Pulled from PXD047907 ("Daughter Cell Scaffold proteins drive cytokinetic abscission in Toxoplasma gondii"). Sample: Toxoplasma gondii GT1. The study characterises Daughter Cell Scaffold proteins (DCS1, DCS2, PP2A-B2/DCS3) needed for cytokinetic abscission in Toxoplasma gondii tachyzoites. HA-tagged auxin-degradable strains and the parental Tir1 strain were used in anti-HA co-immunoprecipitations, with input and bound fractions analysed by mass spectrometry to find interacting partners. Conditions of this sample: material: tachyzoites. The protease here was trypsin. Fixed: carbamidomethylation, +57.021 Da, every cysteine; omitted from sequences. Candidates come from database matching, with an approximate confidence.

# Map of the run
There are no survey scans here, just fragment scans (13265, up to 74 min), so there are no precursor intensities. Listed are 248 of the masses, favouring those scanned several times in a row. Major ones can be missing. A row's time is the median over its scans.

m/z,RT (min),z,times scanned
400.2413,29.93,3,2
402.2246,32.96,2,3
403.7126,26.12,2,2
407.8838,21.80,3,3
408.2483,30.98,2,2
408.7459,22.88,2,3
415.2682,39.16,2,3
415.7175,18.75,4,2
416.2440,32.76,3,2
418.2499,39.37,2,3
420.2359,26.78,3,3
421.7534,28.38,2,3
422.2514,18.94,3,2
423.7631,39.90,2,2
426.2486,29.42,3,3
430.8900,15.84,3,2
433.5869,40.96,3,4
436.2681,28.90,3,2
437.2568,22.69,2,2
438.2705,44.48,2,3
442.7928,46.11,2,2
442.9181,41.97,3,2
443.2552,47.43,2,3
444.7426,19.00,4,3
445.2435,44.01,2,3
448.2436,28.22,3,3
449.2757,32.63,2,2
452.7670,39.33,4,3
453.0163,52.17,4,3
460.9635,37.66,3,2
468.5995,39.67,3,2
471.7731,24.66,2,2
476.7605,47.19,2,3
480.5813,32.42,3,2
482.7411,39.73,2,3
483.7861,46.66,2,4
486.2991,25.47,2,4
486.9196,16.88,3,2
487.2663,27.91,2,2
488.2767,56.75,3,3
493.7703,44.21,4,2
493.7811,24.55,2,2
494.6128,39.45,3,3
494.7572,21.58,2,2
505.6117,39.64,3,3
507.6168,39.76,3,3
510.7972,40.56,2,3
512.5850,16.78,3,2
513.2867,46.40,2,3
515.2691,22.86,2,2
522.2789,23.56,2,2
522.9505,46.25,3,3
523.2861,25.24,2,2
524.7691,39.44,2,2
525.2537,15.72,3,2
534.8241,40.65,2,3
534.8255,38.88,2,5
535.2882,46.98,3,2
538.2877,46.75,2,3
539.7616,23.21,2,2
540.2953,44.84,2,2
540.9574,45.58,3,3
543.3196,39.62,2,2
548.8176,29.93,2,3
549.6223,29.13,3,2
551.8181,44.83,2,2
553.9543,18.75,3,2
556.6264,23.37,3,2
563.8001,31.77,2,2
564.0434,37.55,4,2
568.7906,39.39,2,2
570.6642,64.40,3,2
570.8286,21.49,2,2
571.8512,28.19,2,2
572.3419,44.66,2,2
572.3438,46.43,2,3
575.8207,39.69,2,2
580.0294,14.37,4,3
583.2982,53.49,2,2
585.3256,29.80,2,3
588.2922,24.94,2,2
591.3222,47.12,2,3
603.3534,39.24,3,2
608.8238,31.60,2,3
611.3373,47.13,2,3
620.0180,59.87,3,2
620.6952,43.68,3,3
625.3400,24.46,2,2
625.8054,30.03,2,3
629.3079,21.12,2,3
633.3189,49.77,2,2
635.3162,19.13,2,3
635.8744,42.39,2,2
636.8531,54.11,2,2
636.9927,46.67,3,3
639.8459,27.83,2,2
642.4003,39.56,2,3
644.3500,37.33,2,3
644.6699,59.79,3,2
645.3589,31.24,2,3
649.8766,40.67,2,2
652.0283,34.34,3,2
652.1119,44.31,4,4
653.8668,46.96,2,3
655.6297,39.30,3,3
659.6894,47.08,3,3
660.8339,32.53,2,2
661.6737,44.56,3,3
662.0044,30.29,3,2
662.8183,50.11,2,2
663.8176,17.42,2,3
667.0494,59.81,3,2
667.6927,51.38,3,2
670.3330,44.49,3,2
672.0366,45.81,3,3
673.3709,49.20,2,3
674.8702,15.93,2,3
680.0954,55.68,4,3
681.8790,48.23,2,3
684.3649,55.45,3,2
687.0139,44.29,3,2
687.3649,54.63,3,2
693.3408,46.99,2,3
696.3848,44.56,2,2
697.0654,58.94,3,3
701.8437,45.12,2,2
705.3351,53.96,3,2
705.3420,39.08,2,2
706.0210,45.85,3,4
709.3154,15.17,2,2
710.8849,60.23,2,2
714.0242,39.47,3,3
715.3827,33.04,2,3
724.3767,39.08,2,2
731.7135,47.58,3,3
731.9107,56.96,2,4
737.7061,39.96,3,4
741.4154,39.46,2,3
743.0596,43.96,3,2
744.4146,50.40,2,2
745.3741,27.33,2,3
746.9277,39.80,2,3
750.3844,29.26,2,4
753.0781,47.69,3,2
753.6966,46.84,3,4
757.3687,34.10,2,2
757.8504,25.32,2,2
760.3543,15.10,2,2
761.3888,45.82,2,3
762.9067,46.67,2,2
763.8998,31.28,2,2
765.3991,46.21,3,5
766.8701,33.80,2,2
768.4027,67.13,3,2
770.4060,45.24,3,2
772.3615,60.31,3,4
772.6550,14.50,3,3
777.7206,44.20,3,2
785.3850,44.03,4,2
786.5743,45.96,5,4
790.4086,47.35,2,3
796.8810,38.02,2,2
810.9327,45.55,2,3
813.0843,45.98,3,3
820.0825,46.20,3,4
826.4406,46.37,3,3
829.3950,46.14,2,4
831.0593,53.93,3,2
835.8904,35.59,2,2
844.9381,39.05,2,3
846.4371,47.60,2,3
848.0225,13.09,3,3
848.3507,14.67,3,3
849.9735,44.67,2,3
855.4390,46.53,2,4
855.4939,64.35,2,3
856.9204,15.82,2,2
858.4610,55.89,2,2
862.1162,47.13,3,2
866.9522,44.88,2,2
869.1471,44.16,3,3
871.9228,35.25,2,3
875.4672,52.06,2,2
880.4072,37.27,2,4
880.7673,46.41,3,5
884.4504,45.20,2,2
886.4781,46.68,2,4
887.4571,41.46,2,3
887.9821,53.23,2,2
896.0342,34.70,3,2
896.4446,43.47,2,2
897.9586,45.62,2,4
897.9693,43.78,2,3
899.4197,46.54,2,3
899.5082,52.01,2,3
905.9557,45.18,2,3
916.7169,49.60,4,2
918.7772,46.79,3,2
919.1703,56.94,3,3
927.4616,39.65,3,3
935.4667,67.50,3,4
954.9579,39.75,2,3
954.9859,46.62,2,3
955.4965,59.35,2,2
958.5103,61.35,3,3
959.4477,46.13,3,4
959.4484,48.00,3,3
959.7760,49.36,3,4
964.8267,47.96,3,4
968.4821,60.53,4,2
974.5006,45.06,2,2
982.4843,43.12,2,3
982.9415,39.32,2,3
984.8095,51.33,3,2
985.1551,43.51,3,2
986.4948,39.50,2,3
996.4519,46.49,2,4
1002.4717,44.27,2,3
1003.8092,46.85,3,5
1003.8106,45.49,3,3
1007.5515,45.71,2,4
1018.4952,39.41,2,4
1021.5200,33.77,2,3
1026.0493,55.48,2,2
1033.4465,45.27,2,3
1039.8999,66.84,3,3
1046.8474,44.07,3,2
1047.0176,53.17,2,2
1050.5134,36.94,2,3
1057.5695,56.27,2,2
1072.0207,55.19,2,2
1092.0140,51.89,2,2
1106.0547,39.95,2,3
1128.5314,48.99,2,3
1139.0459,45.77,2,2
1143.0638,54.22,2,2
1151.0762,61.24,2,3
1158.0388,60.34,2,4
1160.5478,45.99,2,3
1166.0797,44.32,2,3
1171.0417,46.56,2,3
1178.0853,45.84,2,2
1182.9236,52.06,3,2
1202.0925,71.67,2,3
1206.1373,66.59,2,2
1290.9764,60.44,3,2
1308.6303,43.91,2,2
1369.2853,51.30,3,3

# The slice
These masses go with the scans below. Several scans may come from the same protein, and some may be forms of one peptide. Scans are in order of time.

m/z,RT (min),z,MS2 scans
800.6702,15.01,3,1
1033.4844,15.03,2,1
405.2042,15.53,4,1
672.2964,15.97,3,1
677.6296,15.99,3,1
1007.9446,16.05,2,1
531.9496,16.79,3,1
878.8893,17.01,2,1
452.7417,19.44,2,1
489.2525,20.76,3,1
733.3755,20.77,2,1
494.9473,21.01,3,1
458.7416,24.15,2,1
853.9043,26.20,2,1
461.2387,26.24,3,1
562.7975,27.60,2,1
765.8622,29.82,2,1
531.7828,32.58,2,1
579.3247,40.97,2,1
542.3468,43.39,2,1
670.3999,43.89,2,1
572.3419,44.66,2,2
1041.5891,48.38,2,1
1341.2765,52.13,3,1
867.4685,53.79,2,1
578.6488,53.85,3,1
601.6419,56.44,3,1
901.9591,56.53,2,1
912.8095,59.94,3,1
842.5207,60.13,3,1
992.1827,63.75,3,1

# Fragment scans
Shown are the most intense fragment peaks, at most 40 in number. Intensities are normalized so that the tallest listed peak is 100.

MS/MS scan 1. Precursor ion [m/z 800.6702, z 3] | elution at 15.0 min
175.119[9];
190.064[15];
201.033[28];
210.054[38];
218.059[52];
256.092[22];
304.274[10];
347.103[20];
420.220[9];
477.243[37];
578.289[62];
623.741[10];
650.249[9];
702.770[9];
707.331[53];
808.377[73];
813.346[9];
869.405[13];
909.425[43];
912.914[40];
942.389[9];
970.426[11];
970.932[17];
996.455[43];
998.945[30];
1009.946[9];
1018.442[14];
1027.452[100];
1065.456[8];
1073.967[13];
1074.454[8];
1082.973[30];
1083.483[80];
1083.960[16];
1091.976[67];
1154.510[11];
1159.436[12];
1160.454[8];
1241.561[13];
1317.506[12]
Possible identities:
1) GCEGGDSGRGPESASSTTETGSASR: secure, 99%
Source protein: Uncharacterized protein (TGGT1_225870, S7UXB1)
Annotation: 175.119 y1 | 190.064 a2 | 218.059 b2 | 347.103 b3 | 420.220 y4 | 477.243 y5 | 578.289 y6 | 623.741 b13^2 | 650.249 b14-H2O^2 | 702.770 b15^2 | 707.331 y7 | 808.377 y8 | 869.405 y18^2 | 909.425 y9 | 912.914 y19^2 | 970.426 y20^2 | 970.932 y20^2+i | 996.455 y10 | 998.945 y21^2 | 1018.442 y22-H2O^2 | 1027.452 y22^2 | 1082.973 y23-H2O^2 | 1083.483 y11 | 1091.976 y23^2 | 1154.510 y12 | 1159.436 b12 | 1241.561 y13 | 1317.506 b14

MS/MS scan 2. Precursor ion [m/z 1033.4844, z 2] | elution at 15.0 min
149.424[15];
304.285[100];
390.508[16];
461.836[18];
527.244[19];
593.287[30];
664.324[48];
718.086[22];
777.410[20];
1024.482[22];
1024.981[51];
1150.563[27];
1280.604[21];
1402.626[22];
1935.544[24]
Possible identities:
1) KGETQNEESNATLANSSTGK: uncertain, 60%
Source protein: Transmembrane protein (TGGT1_290700, S7W4F0), if the peptide is right
Annotation: 527.244 b5-NH3 | 593.287 y6 | 664.324 y7 | 777.410 y8 | 1024.482 prec-H2O^2 | 1024.981 prec-NH3^2 | 1150.563 y12 | 1402.626 b13

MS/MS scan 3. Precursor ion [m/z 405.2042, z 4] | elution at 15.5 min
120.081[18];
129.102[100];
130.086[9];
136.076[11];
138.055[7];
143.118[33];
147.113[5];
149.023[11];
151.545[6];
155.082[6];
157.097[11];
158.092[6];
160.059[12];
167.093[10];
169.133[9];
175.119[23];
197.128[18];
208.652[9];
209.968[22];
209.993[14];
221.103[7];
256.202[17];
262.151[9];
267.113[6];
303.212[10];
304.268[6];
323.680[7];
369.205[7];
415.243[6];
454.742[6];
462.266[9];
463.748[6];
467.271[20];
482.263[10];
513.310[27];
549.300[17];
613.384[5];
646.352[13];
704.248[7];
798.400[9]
Possible identities: unknown

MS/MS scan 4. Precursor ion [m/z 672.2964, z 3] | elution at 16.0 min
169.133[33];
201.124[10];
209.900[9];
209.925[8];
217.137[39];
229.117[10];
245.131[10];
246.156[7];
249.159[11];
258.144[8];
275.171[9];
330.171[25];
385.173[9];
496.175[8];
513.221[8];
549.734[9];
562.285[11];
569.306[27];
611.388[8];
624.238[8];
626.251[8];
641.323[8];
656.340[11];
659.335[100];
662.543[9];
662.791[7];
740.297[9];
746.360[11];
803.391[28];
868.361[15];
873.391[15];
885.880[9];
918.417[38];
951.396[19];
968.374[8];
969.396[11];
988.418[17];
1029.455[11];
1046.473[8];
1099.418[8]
Possible identities:
1) IMDEHNQTQDGSPGTEQK: secure, 99%
Source protein: Brf1p family coiled coil protein (TGGT1_232440, A0A125YMJ3)
Annotation: 217.137 a2 | 245.131 b2 | 258.144 y2-NH3 | 275.171 y2 | 330.171 y6^2 | 385.173 int. PGTE | 496.175 int. DEHN | 562.285 y5 | 626.251 b5 | 641.323 y6-H2O | 659.335 y6 | 740.297 b6 | 746.360 y7 | 803.391 y8 | 868.361 b7 | 885.880 y16^2 | 918.417 y9 | 951.396 y17^2 | 969.396 b8 | 1029.455 y10-NH3 | 1046.473 y10

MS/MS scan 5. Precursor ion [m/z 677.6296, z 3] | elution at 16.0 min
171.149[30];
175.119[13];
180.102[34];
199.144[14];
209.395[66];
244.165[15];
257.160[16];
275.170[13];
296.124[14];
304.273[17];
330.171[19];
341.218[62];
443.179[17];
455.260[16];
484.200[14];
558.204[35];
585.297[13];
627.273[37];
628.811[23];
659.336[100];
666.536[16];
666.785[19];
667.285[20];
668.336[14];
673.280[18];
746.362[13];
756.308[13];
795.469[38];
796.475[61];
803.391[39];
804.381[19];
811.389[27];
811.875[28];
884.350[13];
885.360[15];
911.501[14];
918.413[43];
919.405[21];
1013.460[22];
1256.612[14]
Compared with scan 4, this peptide measures about 16.00 Da heavier. Recurring here: that scan's y2, y6, y6^2, y7, y8 and y9. Moved by the same mass: scan 4's b6 to 756.308, b7 to 884.350.
Possible identities:
1) IM[+15.9949]DEHNQTQDGSPGTEQK: probable, 85%
Source protein: Brf1p family coiled coil protein (TGGT1_232440, A0A125YMJ3)
Annotation: 257.160 y2-H2O | 275.170 y2 | 330.171 y6^2 | 484.200 b8-H2O^2 | 659.336 y6 | 746.362 y7 | 756.308 b6 | 803.391 y8 | 884.350 b7 | 918.413 y9

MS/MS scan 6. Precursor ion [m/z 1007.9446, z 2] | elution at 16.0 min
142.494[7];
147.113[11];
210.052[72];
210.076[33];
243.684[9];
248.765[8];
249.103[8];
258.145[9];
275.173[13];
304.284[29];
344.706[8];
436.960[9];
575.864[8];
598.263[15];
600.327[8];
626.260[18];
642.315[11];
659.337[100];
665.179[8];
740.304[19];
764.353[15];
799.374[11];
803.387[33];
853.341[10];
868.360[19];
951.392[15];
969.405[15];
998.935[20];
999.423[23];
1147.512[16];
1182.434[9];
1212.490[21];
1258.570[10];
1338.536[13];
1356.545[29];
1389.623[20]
The same neutral mass as scan 4, in a different charge state and at about the same time. Shared peaks include scan 4's b5, b6, b7, b8, y2, y6, y8 and y17^2.
Possible identities:
1) IMDEHNQTQDGSPGTEQK: secure, 99%
Source protein: Brf1p family coiled coil protein (TGGT1_232440, A0A125YMJ3)
Annotation: 147.113 y1 | 258.145 y2-NH3 | 275.173 y2 | 598.263 a5 | 626.260 b5 | 642.315 y6-NH3 | 659.337 y6 | 740.304 b6 | 803.387 y8 | 868.360 b7 | 951.392 y17^2 | 969.405 b8 | 998.935 prec-H2O^2 | 999.423 prec-NH3^2 | 1147.512 y11 | 1212.490 b10 | 1338.536 b12-H2O | 1356.545 b12 | 1389.623 y13

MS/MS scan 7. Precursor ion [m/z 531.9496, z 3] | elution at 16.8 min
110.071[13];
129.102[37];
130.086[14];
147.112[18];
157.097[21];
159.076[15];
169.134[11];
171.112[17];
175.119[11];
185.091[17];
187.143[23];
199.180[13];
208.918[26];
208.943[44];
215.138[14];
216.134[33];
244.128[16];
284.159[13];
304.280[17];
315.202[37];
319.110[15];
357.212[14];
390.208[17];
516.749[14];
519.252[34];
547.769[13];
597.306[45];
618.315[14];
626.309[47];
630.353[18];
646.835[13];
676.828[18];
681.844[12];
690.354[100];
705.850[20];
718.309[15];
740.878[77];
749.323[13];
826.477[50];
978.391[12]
Possible identities:
1) ITSVVGGRDEYNRK: secure, 99%
Source protein: Brf1p family coiled coil protein (TGGT1_232440, A0A125YMJ3)
Annotation: 129.102 y1-H2O | 130.086 y1-NH3 | 147.112 y1 | 187.143 a2 | 215.138 b2 | 284.159 b3-H2O | 519.252 y8^2 | 547.769 y9^2 | 597.306 y10^2 | 646.835 y11^2 | 681.844 y12-NH3^2 | 690.354 y12^2 | 740.878 y13^2
Probably co-isolated: RTM[+15.9949]DTQNDVESAGR (3+, m/z 532.57): 175.119 y1 | 390.208 y4 | 618.315 y6 | 749.323 b6 | 978.391 b8

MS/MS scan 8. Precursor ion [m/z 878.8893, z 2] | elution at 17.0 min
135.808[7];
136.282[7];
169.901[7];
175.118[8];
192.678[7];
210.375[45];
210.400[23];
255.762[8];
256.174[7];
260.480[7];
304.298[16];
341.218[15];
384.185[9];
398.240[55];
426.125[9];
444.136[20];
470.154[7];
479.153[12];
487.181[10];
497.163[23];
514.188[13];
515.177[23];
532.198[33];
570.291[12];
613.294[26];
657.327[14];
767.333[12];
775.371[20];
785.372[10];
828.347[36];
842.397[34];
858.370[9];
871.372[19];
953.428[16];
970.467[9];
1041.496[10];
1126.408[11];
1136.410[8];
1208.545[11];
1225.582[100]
Possible identities:
1) SGSDNAPSAQGGASGN[+0.9840]GPPK: probable, 90%
Source protein: Uncharacterized protein (TGGT1_225870, S7UXB1)
Annotation: 341.218 y3 | 384.185 int. PSAQ | 398.240 y4 | 444.136 b5-NH3 | 514.188 b6-H2O | 515.177 b6-NH3 | 532.198 b6 | 570.291 y6 | 613.294 y14^2 | 657.327 y7 | 785.372 y9 | 842.397 y10 | 953.428 y11-NH3 | 970.467 y11 | 1041.496 y12 | 1208.545 y14-NH3 | 1225.582 y14

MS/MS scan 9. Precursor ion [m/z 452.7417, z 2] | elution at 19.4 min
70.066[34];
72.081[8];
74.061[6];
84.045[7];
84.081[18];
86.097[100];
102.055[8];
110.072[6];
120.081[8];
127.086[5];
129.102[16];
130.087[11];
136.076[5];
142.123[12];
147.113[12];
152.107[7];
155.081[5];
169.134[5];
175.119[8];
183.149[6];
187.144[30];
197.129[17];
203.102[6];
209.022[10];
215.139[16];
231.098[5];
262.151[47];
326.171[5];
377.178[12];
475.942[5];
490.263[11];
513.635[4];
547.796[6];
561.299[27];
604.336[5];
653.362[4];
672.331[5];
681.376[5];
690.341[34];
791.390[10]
Possible identities:
1) LTEAIDSR: secure, 99%
Source protein: Brf1p family coiled coil protein (TGGT1_232440, A0A125YMJ3)
Annotation: 74.061 imm. T | 84.045 imm. E-H2O | 86.097 imm. L/I | 102.055 imm. E | 175.119 y1 | 187.144 a2 | 197.129 b2-H2O | 203.102 int. TE-CO | 215.139 b2 | 231.098 int. TE | 262.151 y2 | 326.171 b3-H2O | 377.178 y3 | 490.263 y4 | 561.299 y5 | 672.331 y6-H2O | 690.341 y6 | 791.390 y7

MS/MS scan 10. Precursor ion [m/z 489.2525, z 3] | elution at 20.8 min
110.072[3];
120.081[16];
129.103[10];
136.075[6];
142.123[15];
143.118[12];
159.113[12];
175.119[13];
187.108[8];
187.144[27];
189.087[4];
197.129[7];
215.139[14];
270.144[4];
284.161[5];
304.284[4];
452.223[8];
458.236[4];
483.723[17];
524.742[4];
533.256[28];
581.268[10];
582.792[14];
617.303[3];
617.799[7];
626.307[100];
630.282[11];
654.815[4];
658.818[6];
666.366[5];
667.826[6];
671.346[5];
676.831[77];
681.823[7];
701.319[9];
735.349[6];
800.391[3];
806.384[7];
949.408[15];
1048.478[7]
Compared with scan 7, the neutral mass is about 128.09 Da lighter. Recurring here: that scan's b2. Moved by the same mass, divided by the ion's charge: scan 7's y9^2 to 483.723 (y8^2 here), y10^2 to 533.256 (y9^2 here), y11^2 to 582.792 (y10^2 here), y12^2 to 626.307 (y11^2 here), y13^2 to 676.831 (y12^2 here).
Possible identities:
1) ITSVVGGRDEYNR: secure, 99%
Source protein: Brf1p family coiled coil protein (TGGT1_232440, A0A125YMJ3)
Annotation: 136.075 imm. Y | 159.113 int. SV-CO | 175.119 y1 | 187.108 int. SV | 187.144 a2 | 189.087 int. TS | 197.129 b2-H2O | 215.139 b2 | 284.161 b3-H2O | 452.223 y3 | 483.723 y8^2 | 524.742 y9-NH3^2 | 533.256 y9^2 | 581.268 y4 | 582.792 y10^2 | 617.303 y11-H2O^2 | 617.799 y11-NH3^2 | 626.307 y11^2 | 667.826 y12-H2O^2 | 676.831 y12^2 | 949.408 y8-NH3 | 1048.478 y9-NH3

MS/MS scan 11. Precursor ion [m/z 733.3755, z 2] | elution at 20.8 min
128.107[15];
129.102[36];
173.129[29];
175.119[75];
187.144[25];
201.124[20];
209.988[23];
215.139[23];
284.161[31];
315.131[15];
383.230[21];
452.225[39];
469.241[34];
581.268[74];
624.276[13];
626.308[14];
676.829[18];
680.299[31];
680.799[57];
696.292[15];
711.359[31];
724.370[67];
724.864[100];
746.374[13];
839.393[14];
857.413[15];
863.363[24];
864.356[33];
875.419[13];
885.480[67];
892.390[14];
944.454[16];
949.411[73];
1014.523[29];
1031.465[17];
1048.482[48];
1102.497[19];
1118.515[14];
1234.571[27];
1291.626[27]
The same neutral mass as scan 10, in a different charge state and at about the same time. The peaks in common include that scan's b2, y1, y3, y4, y11^2 and y12^2.
Possible identities:
1) ITSVVGGRDEYNR: secure, 99%
Source protein: Brf1p family coiled coil protein (TGGT1_232440, A0A125YMJ3)
Annotation: 175.119 y1 | 187.144 a2 | 215.139 b2 | 284.161 b3-H2O | 383.230 b4-H2O | 452.225 y3 | 581.268 y4 | 626.308 y11^2 | 676.829 y12^2 | 696.292 y5 | 724.370 prec-H2O^2 | 724.864 prec-NH3^2 | 885.480 b9 | 892.390 y7-NH3 | 949.411 y8-NH3 | 1014.523 b10 | 1048.482 y9-NH3 | 1234.571 y11-NH3 | 1291.626 b12

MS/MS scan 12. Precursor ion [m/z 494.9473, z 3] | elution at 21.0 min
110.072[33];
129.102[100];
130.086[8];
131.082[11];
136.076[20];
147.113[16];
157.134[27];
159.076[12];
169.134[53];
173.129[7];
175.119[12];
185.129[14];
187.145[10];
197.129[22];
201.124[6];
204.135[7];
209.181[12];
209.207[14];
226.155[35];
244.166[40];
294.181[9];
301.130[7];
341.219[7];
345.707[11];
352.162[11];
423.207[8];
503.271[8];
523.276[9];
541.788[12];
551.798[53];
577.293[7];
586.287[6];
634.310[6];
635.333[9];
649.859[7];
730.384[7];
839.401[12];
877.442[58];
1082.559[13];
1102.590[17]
Possible identities:
1) LAPVPKPNDKEFK: secure, 99%
Source protein: Brf1p family coiled coil protein (TGGT1_232440, A0A125YMJ3)
Annotation: 129.102 y1-H2O | 130.086 y1-NH3 | 147.113 y1 | 157.134 a2 | 185.129 b2 | 294.181 y2 | 503.271 y8^2 | 551.798 y9^2 | 649.859 y11^2 | 877.442 y7 | 1102.590 y9

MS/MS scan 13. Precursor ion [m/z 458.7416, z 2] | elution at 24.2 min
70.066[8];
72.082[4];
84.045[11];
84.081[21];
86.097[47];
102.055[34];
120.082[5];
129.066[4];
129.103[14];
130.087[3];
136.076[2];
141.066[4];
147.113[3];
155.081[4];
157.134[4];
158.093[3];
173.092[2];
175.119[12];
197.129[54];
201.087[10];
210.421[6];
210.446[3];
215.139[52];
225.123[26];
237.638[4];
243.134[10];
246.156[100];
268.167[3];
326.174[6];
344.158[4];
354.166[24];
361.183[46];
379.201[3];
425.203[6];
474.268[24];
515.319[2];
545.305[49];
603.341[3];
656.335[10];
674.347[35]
Possible identities:
1) ELEAIDAR: secure, 99%
Source protein: Brf1p family coiled coil protein (TGGT1_232440, A0A125YMJ3)
Annotation: 84.045 imm. E-H2O | 86.097 imm. L/I | 102.055 a1 | 158.093 y1-NH3 | 173.092 int. EA-CO | 175.119 y1 | 201.087 int. EA | 215.139 a2 | 225.123 b2-H2O | 237.638 y4^2 | 243.134 b2 | 246.156 y2 | 344.158 y3-NH3 | 354.166 b3-H2O | 361.183 y3 | 425.203 b4-H2O | 474.268 y4 | 545.305 y5 | 656.335 y6-H2O | 674.347 y6

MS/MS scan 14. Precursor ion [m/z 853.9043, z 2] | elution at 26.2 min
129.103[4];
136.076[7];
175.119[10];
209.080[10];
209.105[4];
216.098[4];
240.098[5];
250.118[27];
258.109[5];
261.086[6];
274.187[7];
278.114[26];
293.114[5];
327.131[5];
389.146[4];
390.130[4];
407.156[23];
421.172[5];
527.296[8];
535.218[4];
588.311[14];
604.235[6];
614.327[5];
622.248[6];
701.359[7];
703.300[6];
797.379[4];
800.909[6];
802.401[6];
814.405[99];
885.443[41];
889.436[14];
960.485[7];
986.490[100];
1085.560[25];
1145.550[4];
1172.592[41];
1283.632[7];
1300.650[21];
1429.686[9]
Possible identities:
1) NYEQSVTAPEGQEVR: secure, 99%
Source protein: SGS domain-containing protein (TGGT1_231590, S7V3H6)
Annotation: 136.076 imm. Y | 175.119 y1 | 216.098 int. QS | 240.098 int. EQ-H2O | 250.118 a2 | 258.109 int. EQ | 261.086 b2-NH3 | 274.187 y2 | 278.114 b2 | 293.114 int. YE | 389.146 b3-H2O | 390.130 b3-NH3 | 407.156 b3 | 421.172 int. YEQ | 535.218 b4 | 588.311 y5 | 604.235 b5-H2O | 622.248 b5 | 703.300 b6-H2O | 797.379 y7-NH3 | 814.405 y7 | 885.443 y8 | 986.490 y9 | 1085.560 y10 | 1172.592 y11 | 1283.632 y12-NH3 | 1300.650 y12 | 1429.686 y13

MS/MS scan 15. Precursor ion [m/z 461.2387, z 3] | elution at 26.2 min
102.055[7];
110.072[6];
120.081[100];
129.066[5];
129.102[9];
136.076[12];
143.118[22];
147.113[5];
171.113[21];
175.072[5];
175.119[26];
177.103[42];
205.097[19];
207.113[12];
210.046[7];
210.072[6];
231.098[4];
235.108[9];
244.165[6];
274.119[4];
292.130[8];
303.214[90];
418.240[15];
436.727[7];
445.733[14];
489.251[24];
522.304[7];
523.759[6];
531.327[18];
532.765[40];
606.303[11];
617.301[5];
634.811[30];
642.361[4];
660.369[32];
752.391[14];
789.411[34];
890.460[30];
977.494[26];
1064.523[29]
Possible identities:
1) LGFSSTEEIDKR: secure, 99%
Source protein: Brf1p family coiled coil protein (TGGT1_232440, A0A125YMJ3)
Annotation: 102.055 imm. E | 120.081 imm. F | 143.118 a2 | 171.113 b2 | 175.072 int. SS | 175.119 y1 | 177.103 int. GF-CO | 205.097 int. GF | 207.113 int. FS-CO | 231.098 int. TE | 235.108 int. FS | 274.119 int. GFS-H2O | 292.130 int. GFS | 303.214 y2 | 418.240 y3 | 436.727 y7-H2O^2 | 445.733 y7^2 | 489.251 y8^2 | 523.759 y9-H2O^2 | 531.327 y4 | 532.765 y9^2 | 606.303 y10^2 | 634.811 y11^2 | 642.361 y5-H2O | 660.369 y5 | 789.411 y6 | 890.460 y7 | 977.494 y8 | 1064.523 y9

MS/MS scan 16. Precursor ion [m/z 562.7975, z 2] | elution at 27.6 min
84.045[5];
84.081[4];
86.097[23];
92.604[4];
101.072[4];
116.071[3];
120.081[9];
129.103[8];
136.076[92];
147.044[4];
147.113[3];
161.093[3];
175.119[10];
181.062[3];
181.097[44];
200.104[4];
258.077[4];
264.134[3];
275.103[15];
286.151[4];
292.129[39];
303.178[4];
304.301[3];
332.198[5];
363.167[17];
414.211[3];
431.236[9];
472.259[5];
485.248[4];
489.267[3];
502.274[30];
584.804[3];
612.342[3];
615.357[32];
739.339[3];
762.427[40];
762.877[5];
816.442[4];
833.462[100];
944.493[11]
Possible identities:
1) YQAFLAQQR: secure, 99%
Source protein: Brf1p family coiled coil protein (TGGT1_232440, A0A125YMJ3)
Annotation: 84.045 imm. Q-NH3 | 86.097 imm. L/I | 101.072 imm. Q | 120.081 imm. F | 136.076 imm. Y | 175.119 y1 | 200.104 int. QA | 264.134 a2 | 275.103 b2-NH3 | 286.151 y2-NH3 | 292.129 b2 | 303.178 y2 | 332.198 int. AFL | 363.167 b3 | 414.211 y3-NH3 | 431.236 y3 | 485.248 y4-NH3 | 502.274 y4 | 615.357 y5 | 762.427 y6 | 816.442 y7-NH3 | 833.462 y7 | 944.493 y8-NH3

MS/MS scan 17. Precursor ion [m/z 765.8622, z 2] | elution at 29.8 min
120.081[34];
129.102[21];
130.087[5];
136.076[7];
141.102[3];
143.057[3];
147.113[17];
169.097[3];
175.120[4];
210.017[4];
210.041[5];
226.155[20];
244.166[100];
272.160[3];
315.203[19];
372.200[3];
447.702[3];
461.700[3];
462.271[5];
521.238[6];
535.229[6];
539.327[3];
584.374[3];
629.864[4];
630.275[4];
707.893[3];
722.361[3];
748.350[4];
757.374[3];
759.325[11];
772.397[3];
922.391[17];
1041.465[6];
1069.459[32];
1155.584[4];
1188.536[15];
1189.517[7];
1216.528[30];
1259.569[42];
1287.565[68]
Possible identities:
1) SQREEEYFFAPK: secure, 99%
Source protein: Brf1p family coiled coil protein (TGGT1_232440, A0A125YMJ3)
Annotation: 120.081 imm. F | 129.102 y1-H2O | 130.087 y1-NH3 | 136.076 imm. Y | 141.102 int. AP-CO | 147.113 y1 | 169.097 int. AP | 226.155 y2-H2O | 244.166 y2 | 315.203 y3 | 372.200 b3 | 461.700 b7^2 | 462.271 y4 | 535.229 b8^2 | 759.325 b6 | 772.397 y6 | 922.391 b7 | 1041.465 a8 | 1069.459 b8 | 1188.536 a9 | 1216.528 b9 | 1259.569 a10 | 1287.565 b10

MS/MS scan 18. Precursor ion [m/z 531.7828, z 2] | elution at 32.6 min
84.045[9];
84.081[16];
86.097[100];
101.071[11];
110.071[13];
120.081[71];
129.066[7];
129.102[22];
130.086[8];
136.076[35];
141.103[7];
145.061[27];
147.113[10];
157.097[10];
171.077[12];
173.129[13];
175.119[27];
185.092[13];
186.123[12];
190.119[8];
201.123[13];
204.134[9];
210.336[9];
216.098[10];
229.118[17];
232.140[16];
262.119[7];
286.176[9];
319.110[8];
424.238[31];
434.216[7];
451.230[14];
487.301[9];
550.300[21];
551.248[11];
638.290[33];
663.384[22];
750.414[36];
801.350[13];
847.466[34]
Possible identities:
1) SGAPSLVFER: secure, 99%
Source protein: WD domain, G-beta repeat-containing protein (TGGT1_289550, A0A125YPU8)
Annotation: 84.045 imm. E-H2O | 86.097 imm. L/I | 101.071 int. GA-CO | 120.081 imm. F | 129.066 int. GA | 145.061 b2 | 157.097 int. PS-CO | 173.129 int. SL-CO | 175.119 y1 | 185.092 int. PS | 201.123 int. SL | 216.098 b3 | 424.238 y7^2 | 451.230 y3 | 550.300 y4 | 663.384 y5 | 750.414 y6 | 847.466 y7

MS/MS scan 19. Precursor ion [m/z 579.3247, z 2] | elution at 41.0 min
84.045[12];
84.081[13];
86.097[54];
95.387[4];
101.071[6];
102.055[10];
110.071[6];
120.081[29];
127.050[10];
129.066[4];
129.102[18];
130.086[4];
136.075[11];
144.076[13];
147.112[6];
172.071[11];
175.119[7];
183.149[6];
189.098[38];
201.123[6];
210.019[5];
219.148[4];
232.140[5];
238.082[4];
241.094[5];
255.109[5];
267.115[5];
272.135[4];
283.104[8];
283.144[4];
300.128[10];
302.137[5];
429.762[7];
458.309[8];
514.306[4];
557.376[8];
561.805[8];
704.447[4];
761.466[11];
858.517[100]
Possible identities: unknown

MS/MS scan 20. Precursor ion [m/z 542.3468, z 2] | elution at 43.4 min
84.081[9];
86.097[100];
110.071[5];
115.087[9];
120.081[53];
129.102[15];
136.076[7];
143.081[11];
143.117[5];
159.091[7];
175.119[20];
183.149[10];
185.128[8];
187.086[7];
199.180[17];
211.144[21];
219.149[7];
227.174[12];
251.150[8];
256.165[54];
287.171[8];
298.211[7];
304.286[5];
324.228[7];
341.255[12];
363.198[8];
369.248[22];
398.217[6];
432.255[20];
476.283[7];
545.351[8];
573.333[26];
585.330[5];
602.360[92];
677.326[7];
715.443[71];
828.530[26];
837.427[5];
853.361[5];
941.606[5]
Possible identities:
1) AALLLGLGSLR: secure, 99%
Source protein: Phosphatidylinositol-specific phospholipase C X domain-containing protein (TGGT1_315080, S7UMI1)
Annotation: 86.097 imm. L/I | 115.087 a2 | 143.081 b2 | 175.119 y1 | 185.128 int. AL | 199.180 int. LL-CO | 227.174 int. LL | 256.165 b3 | 298.211 int. ALL | 341.255 a4 | 369.248 b4 | 432.255 y4 | 585.330 y6-NH3 | 602.360 y6 | 715.443 y7 | 828.530 y8 | 941.606 y9

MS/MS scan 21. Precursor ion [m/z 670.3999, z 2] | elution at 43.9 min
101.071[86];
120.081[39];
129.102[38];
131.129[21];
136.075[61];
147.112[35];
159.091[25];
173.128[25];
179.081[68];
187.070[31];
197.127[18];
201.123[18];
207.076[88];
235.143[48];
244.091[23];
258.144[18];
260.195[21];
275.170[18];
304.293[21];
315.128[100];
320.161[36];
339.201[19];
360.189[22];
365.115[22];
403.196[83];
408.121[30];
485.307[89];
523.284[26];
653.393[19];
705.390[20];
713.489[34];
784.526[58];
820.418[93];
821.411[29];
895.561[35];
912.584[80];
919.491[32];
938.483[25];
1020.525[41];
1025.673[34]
Possible identities:
1) ADQIQALNLLIK: secure, 99%
Source protein: Uncharacterized protein (TGGT1_312640, S7UTP0)
Annotation: 101.071 imm. Q | 129.102 y1-H2O | 147.112 y1 | 187.070 b2 | 260.195 y2 | 315.128 b3 | 713.489 y6 | 784.526 y7 | 895.561 y8-NH3 | 912.584 y8 | 1025.673 y9

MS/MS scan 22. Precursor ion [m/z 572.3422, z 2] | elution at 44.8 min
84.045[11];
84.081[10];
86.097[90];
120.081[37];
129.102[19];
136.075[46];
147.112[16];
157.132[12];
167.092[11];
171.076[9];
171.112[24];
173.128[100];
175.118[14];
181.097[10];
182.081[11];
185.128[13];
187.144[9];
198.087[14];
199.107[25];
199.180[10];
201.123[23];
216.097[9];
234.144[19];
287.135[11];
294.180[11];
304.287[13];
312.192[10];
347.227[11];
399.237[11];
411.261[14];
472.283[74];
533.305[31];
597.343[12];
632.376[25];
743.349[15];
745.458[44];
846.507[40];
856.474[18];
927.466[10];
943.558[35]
Possible identities:
1) SLPTLVWLSK: secure, 99%
Source protein: Apicoplast-associated thioredoxin family protein Atrx1 (TGGT1_312110, S7UTI6)
Annotation: 84.081 imm. K-NH3 | 86.097 imm. L/I | 129.102 y1-H2O | 147.112 y1 | 171.112 int. PT-CO | 173.128 a2 | 181.097 int. PT-H2O | 199.107 int. PT | 201.123 b2 | 234.144 y2 | 294.180 int. LPT-H2O | 312.192 int. LPT | 347.227 y3 | 399.237 int. LVW | 411.261 int. PTLV | 472.283 y8^2 | 533.305 y4 | 632.376 y5 | 745.458 y6 | 846.507 y7 | 943.558 y8

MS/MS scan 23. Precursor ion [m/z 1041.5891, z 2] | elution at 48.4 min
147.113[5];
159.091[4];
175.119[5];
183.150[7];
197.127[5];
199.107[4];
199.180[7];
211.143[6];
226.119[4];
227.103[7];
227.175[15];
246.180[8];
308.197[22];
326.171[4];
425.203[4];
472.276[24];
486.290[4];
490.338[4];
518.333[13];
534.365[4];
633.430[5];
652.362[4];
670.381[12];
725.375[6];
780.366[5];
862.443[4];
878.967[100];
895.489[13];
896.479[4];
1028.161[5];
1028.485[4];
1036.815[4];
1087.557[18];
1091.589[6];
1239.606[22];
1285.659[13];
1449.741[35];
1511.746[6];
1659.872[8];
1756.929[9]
Possible identities:
1) LLVPPLPLPSCPGAPTPEVK: secure, 99%
Source protein: SGS domain-containing protein (TGGT1_231590, S7V3H6)
Annotation: 147.113 y1 | 183.150 int. PL-CO | 197.127 int. VP | 199.107 int. PT | 199.180 a2 | 211.143 int. PL | 226.119 int. PGA | 227.103 int. PE | 227.175 b2 | 246.180 y2 | 308.197 int. PPL | 326.171 int. PEV | 425.203 int. PTPE | 472.276 y4 | 518.333 int. PPLPL | 633.430 b6 | 652.362 y6-H2O | 670.381 y6 | 725.375 y14^2 | 878.967 y17^2 | 895.489 y9 | 1239.606 y12 | 1449.741 y14 | 1659.872 y16 | 1756.929 y17

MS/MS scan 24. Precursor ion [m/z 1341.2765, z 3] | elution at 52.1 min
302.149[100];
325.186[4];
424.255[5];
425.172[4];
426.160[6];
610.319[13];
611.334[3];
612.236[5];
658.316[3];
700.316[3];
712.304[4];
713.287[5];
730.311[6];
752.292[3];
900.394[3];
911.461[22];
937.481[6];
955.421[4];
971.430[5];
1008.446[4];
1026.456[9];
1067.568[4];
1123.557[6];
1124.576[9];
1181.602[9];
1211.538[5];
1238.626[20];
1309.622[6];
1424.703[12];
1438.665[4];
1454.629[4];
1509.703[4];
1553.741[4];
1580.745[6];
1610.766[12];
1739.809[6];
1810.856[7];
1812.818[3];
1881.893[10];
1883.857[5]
Possible identities: none found

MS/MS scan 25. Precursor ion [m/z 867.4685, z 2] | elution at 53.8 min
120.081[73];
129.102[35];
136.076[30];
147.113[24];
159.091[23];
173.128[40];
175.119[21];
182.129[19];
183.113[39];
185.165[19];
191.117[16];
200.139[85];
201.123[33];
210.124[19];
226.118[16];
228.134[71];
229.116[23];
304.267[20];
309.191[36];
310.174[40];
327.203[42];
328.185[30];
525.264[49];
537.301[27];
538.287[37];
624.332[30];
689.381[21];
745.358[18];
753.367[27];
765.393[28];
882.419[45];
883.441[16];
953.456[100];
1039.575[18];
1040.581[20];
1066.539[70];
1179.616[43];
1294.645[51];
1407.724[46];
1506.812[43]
Possible identities:
1) QVVLDLLAEEVGSAYK: secure, 99%
Source protein: THUMP domain-containing protein (TGGT1_233830, S7WCP0)
Annotation: 129.102 y1-H2O | 136.076 imm. Y | 147.113 y1 | 200.139 a2 | 201.123 int. LD-CO | 210.124 b2-H2O | 228.134 b2 | 229.116 int. LD | 309.191 b3-H2O | 310.174 y2 | 327.203 b3 | 328.185 int. VLD | 525.264 y5 | 537.301 b5-H2O | 538.287 b5-NH3 | 624.332 y6 | 753.367 y7 | 882.419 y8 | 953.456 y9 | 1066.539 y10 | 1179.616 y11 | 1294.645 y12 | 1407.724 y13 | 1506.812 y14

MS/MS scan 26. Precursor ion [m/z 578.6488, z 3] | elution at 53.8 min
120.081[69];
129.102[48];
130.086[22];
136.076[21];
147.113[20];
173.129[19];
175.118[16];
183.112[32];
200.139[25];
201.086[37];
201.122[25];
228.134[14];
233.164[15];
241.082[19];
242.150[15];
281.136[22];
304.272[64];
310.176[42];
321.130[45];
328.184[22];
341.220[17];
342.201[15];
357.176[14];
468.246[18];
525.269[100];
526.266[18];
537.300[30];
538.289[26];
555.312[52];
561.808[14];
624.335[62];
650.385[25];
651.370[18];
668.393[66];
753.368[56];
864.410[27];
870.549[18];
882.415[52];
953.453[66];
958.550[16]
Same neutral mass as scan 25, in a different charge state and at about the same time. Shared peaks include scan 25's b2, y1, y2, y5, y6, y7, y8 and y9.
Possible identities:
1) QVVLDLLAEEVGSAYK: secure, 99%
Source protein: THUMP domain-containing protein (TGGT1_233830, S7WCP0)
Annotation: 129.102 y1-H2O | 130.086 y1-NH3 | 136.076 imm. Y | 147.113 y1 | 200.139 a2 | 201.086 int. AE | 228.134 b2 | 310.176 y2 | 328.184 int. VLD | 342.201 int. LDL | 468.246 y4 | 525.269 y5 | 537.300 b5-H2O | 538.289 b5-NH3 | 555.312 b5 | 624.335 y6 | 650.385 b6-H2O | 651.370 b6-NH3 | 668.393 b6 | 753.368 y7 | 864.410 y8-H2O | 882.415 y8 | 953.453 y9

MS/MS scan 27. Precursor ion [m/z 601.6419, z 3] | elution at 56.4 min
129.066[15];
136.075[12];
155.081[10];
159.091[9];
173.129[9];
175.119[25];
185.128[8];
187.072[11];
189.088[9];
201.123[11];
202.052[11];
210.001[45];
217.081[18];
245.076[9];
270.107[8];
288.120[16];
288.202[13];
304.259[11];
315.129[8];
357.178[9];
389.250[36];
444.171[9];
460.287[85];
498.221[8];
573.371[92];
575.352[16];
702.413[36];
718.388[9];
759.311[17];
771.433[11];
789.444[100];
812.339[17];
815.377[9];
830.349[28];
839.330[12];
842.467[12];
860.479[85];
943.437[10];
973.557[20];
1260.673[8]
Possible identities:
1) GAADEVTDALASELATLR: secure, 99%
Source protein: THUMP domain-containing protein (TGGT1_233830, S7WCP0)
Annotation: 129.066 b2 | 173.129 int. VT-CO | 175.119 y1 | 185.128 int. AL | 187.072 int. AD | 189.088 int. TD-CO | 201.123 int. VT | 217.081 int. TD | 245.076 int. DE | 270.107 int. TDA-H2O | 288.120 int. TDA | 288.202 y2 | 315.129 b4 | 389.250 y3 | 444.171 b5 | 460.287 y4 | 573.371 y5 | 702.413 y6 | 759.311 b8 | 771.433 y7-H2O | 789.444 y7 | 812.339 b9-H2O | 830.349 b9 | 842.467 y8-H2O | 860.479 y8 | 943.437 b10 | 973.557 y9 | 1260.673 y12

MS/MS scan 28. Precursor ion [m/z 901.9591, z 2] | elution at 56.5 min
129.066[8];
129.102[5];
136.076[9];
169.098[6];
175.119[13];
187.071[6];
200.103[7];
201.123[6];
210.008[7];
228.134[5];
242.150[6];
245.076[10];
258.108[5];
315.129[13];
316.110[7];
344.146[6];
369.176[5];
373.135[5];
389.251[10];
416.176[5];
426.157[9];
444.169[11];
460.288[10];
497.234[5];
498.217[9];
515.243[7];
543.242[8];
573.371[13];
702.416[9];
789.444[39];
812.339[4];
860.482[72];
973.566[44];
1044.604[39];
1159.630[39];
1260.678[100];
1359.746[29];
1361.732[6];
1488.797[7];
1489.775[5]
Same neutral mass as scan 27, at another charge and at about the same time. Shared peaks include that scan's y3, y4, y5, y6, y7, y8, y9 and y12.
Possible identities:
1) GAADEVTDALASELATLR: secure, 99%
Source protein: THUMP domain-containing protein (TGGT1_233830, S7WCP0)
Annotation: 129.066 b2 | 175.119 y1 | 187.071 int. AD | 200.103 b3 | 201.123 int. VT | 245.076 int. DE | 258.108 int. AAD | 315.129 b4 | 344.146 int. DEV | 389.251 y3 | 416.176 a5 | 426.157 b5-H2O | 444.169 b5 | 460.288 y4 | 515.243 a6 | 543.242 b6 | 573.371 y5 | 702.416 y6 | 789.444 y7 | 812.339 b9-H2O | 860.482 y8 | 973.566 y9 | 1044.604 y10 | 1159.630 y11 | 1260.678 y12 | 1359.746 y13 | 1488.797 y14

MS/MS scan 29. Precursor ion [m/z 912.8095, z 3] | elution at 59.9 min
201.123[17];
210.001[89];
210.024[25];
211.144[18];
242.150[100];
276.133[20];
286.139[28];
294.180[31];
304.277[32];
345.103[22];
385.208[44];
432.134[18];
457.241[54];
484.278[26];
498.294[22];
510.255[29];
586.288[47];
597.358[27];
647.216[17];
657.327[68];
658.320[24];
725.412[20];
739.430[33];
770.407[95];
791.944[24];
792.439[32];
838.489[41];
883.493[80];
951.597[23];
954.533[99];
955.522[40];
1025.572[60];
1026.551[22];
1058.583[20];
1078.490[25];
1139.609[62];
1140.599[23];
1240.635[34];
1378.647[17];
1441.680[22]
Possible identities: not identified

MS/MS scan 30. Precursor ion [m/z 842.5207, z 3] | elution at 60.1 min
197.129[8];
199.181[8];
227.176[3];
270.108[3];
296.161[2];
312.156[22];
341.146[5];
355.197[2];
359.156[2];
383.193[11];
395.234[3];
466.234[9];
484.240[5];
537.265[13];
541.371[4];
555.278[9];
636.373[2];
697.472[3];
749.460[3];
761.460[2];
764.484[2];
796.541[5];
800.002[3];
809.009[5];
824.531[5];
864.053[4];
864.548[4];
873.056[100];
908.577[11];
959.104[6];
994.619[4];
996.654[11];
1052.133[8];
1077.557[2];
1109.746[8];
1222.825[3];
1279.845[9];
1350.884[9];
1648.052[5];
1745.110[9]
Possible identities:
1) IIPVDATAPPTVAGLLSIVRPLIAK: secure, 99%
Source protein: THUMP domain-containing protein (TGGT1_233830, S7WCP0)
Annotation: 197.129 int. PV | 199.181 a2 | 227.176 b2 | 296.161 int. PPT | 312.156 int. PVD | 359.156 int. DATA | 383.193 int. PVDA | 484.240 int. PVDAT | 541.371 y5 | 555.278 int. PVDATA | 697.472 y6 | 796.541 y7 | 824.531 y16^2 | 864.053 y17-H2O^2 | 864.548 y17-NH3^2 | 873.056 y17^2 | 908.577 y18^2 | 959.104 y19^2 | 994.619 y20^2 | 996.654 y9 | 1052.133 y21^2 | 1109.746 y10 | 1222.825 y11 | 1279.845 y12 | 1350.884 y13 | 1648.052 y16 | 1745.110 y17

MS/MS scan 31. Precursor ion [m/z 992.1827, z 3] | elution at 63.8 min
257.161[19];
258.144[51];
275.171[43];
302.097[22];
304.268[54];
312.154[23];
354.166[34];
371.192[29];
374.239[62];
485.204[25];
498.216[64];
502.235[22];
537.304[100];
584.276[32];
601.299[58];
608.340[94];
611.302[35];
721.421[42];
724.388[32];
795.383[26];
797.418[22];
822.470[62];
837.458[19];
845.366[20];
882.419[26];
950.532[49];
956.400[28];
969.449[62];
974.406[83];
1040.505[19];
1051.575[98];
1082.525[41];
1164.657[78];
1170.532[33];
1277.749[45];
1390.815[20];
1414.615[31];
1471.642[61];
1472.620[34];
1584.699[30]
Possible identities:
1) QLEMVDEEPVDGELILLTQTIAYVQK: secure, 99%
Source protein: Brf1p family coiled coil protein (TGGT1_232440, A0A125YMJ3)
Annotation: 257.161 y2-H2O | 258.144 y2-NH3 | 275.171 y2 | 302.097 int. DGE | 312.154 int. PVD | 354.166 b3-NH3 | 371.192 b3 | 374.239 y3 | 485.204 b4-NH3 | 498.216 int. PVDGE | 502.235 b4 | 537.304 y4 | 584.276 b5-NH3 | 601.299 b5 | 608.340 y5 | 611.302 int. PVDGEL | 721.421 y6 | 822.470 y7 | 845.366 b7 | 950.532 y8 | 956.400 b8-H2O | 974.406 b8 | 1051.575 y9 | 1164.657 y10 | 1170.532 b10 | 1277.749 y11 | 1390.815 y12 | 1584.699 b14

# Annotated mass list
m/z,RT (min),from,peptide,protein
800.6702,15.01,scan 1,GCEGGDSGRGPESASSTTETGSASR,Uncharacterized protein (S7UXB1)
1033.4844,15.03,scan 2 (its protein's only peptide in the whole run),KGETQNEESNATLANSSTGK (uncertain),"Transmembrane protein (S7W4F0), if the peptide is right (rests on one peptide)"
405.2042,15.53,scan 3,not assigned,-
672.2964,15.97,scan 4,IMDEHNQTQDGSPGTEQK,Brf1p family coiled coil protein (A0A125YMJ3)
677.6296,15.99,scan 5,IM[+15.9949]DEHNQTQDGSPGTEQK,Brf1p family coiled coil protein (A0A125YMJ3)
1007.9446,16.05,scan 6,IMDEHNQTQDGSPGTEQK,Brf1p family coiled coil protein (A0A125YMJ3)
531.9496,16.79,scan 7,ITSVVGGRDEYNRK,Brf1p family coiled coil protein (A0A125YMJ3)
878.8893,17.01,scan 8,SGSDNAPSAQGGASGN[+0.9840]GPPK,Uncharacterized protein (S7UXB1)
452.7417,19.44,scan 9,LTEAIDSR,Brf1p family coiled coil protein (A0A125YMJ3)
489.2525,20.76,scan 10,ITSVVGGRDEYNR,Brf1p family coiled coil protein (A0A125YMJ3)
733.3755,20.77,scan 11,ITSVVGGRDEYNR,Brf1p family coiled coil protein (A0A125YMJ3)
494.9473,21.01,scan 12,LAPVPKPNDKEFK,Brf1p family coiled coil protein (A0A125YMJ3)
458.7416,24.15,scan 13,ELEAIDAR,Brf1p family coiled coil protein (A0A125YMJ3)
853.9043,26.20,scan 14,NYEQSVTAPEGQEVR,SGS domain-containing protein (S7V3H6)
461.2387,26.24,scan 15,LGFSSTEEIDKR,Brf1p family coiled coil protein (A0A125YMJ3)
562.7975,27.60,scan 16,YQAFLAQQR,Brf1p family coiled coil protein (A0A125YMJ3)
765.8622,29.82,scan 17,SQREEEYFFAPK,Brf1p family coiled coil protein (A0A125YMJ3)
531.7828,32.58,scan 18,SGAPSLVFER,"WD domain, G-beta repeat-containing protein (A0A125YPU8)"
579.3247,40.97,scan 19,not assigned,-
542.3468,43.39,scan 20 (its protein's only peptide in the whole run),AALLLGLGSLR,Phosphatidylinositol-specific phospholipase C X domain-containing protein (S7UMI1) (rests on one peptide)
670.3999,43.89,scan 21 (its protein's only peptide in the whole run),ADQIQALNLLIK,Uncharacterized protein (S7UTP0) (rests on one peptide)
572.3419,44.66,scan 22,SLPTLVWLSK,Apicoplast-associated thioredoxin family protein Atrx1 (S7UTI6)
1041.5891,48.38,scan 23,LLVPPLPLPSCPGAPTPEVK,SGS domain-containing protein (S7V3H6)
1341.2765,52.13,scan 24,not assigned,-
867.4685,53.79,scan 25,QVVLDLLAEEVGSAYK,THUMP domain-containing protein (S7WCP0)
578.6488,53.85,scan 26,QVVLDLLAEEVGSAYK,THUMP domain-containing protein (S7WCP0)
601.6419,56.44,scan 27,GAADEVTDALASELATLR,THUMP domain-containing protein (S7WCP0)
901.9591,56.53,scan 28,GAADEVTDALASELATLR,THUMP domain-containing protein (S7WCP0)
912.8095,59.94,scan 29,not assigned,-
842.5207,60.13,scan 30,IIPVDATAPPTVAGLLSIVRPLIAK,THUMP domain-containing protein (S7WCP0)
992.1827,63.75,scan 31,QLEMVDEEPVDGELILLTQTIAYVQK,Brf1p family coiled coil protein (A0A125YMJ3)

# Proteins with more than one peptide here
- Scans 1 and 8: 2 peptides of Uncharacterized protein (TGGT1_225870, S7UXB1). These scans cover residues 971-990 and 1511-1535 of its 1579 residues.
- Scans 4, 5, 6, 7, 9, 10, 11, 12, 13, 15, 16, 17 and 31: 10 peptides of Brf1p family coiled coil protein (TGGT1_232440, A0A125YMJ3). These scans cover residues 20-32, 56-69, 94-101, 119-130, 260-268, 294-337, 354-365 and 441-448 of its 468 residues.
- Scans 14 and 23: 2 peptides of SGS domain-containing protein (TGGT1_231590, S7V3H6). These scans cover residues 66-85 and 250-264 of its 269 residues.
- Scans 25, 26, 27, 28 and 30: 3 peptides of THUMP domain-containing protein (TGGT1_233830, S7WCP0). These scans cover residues 73-90, 144-168 and 280-295 of its 385 residues.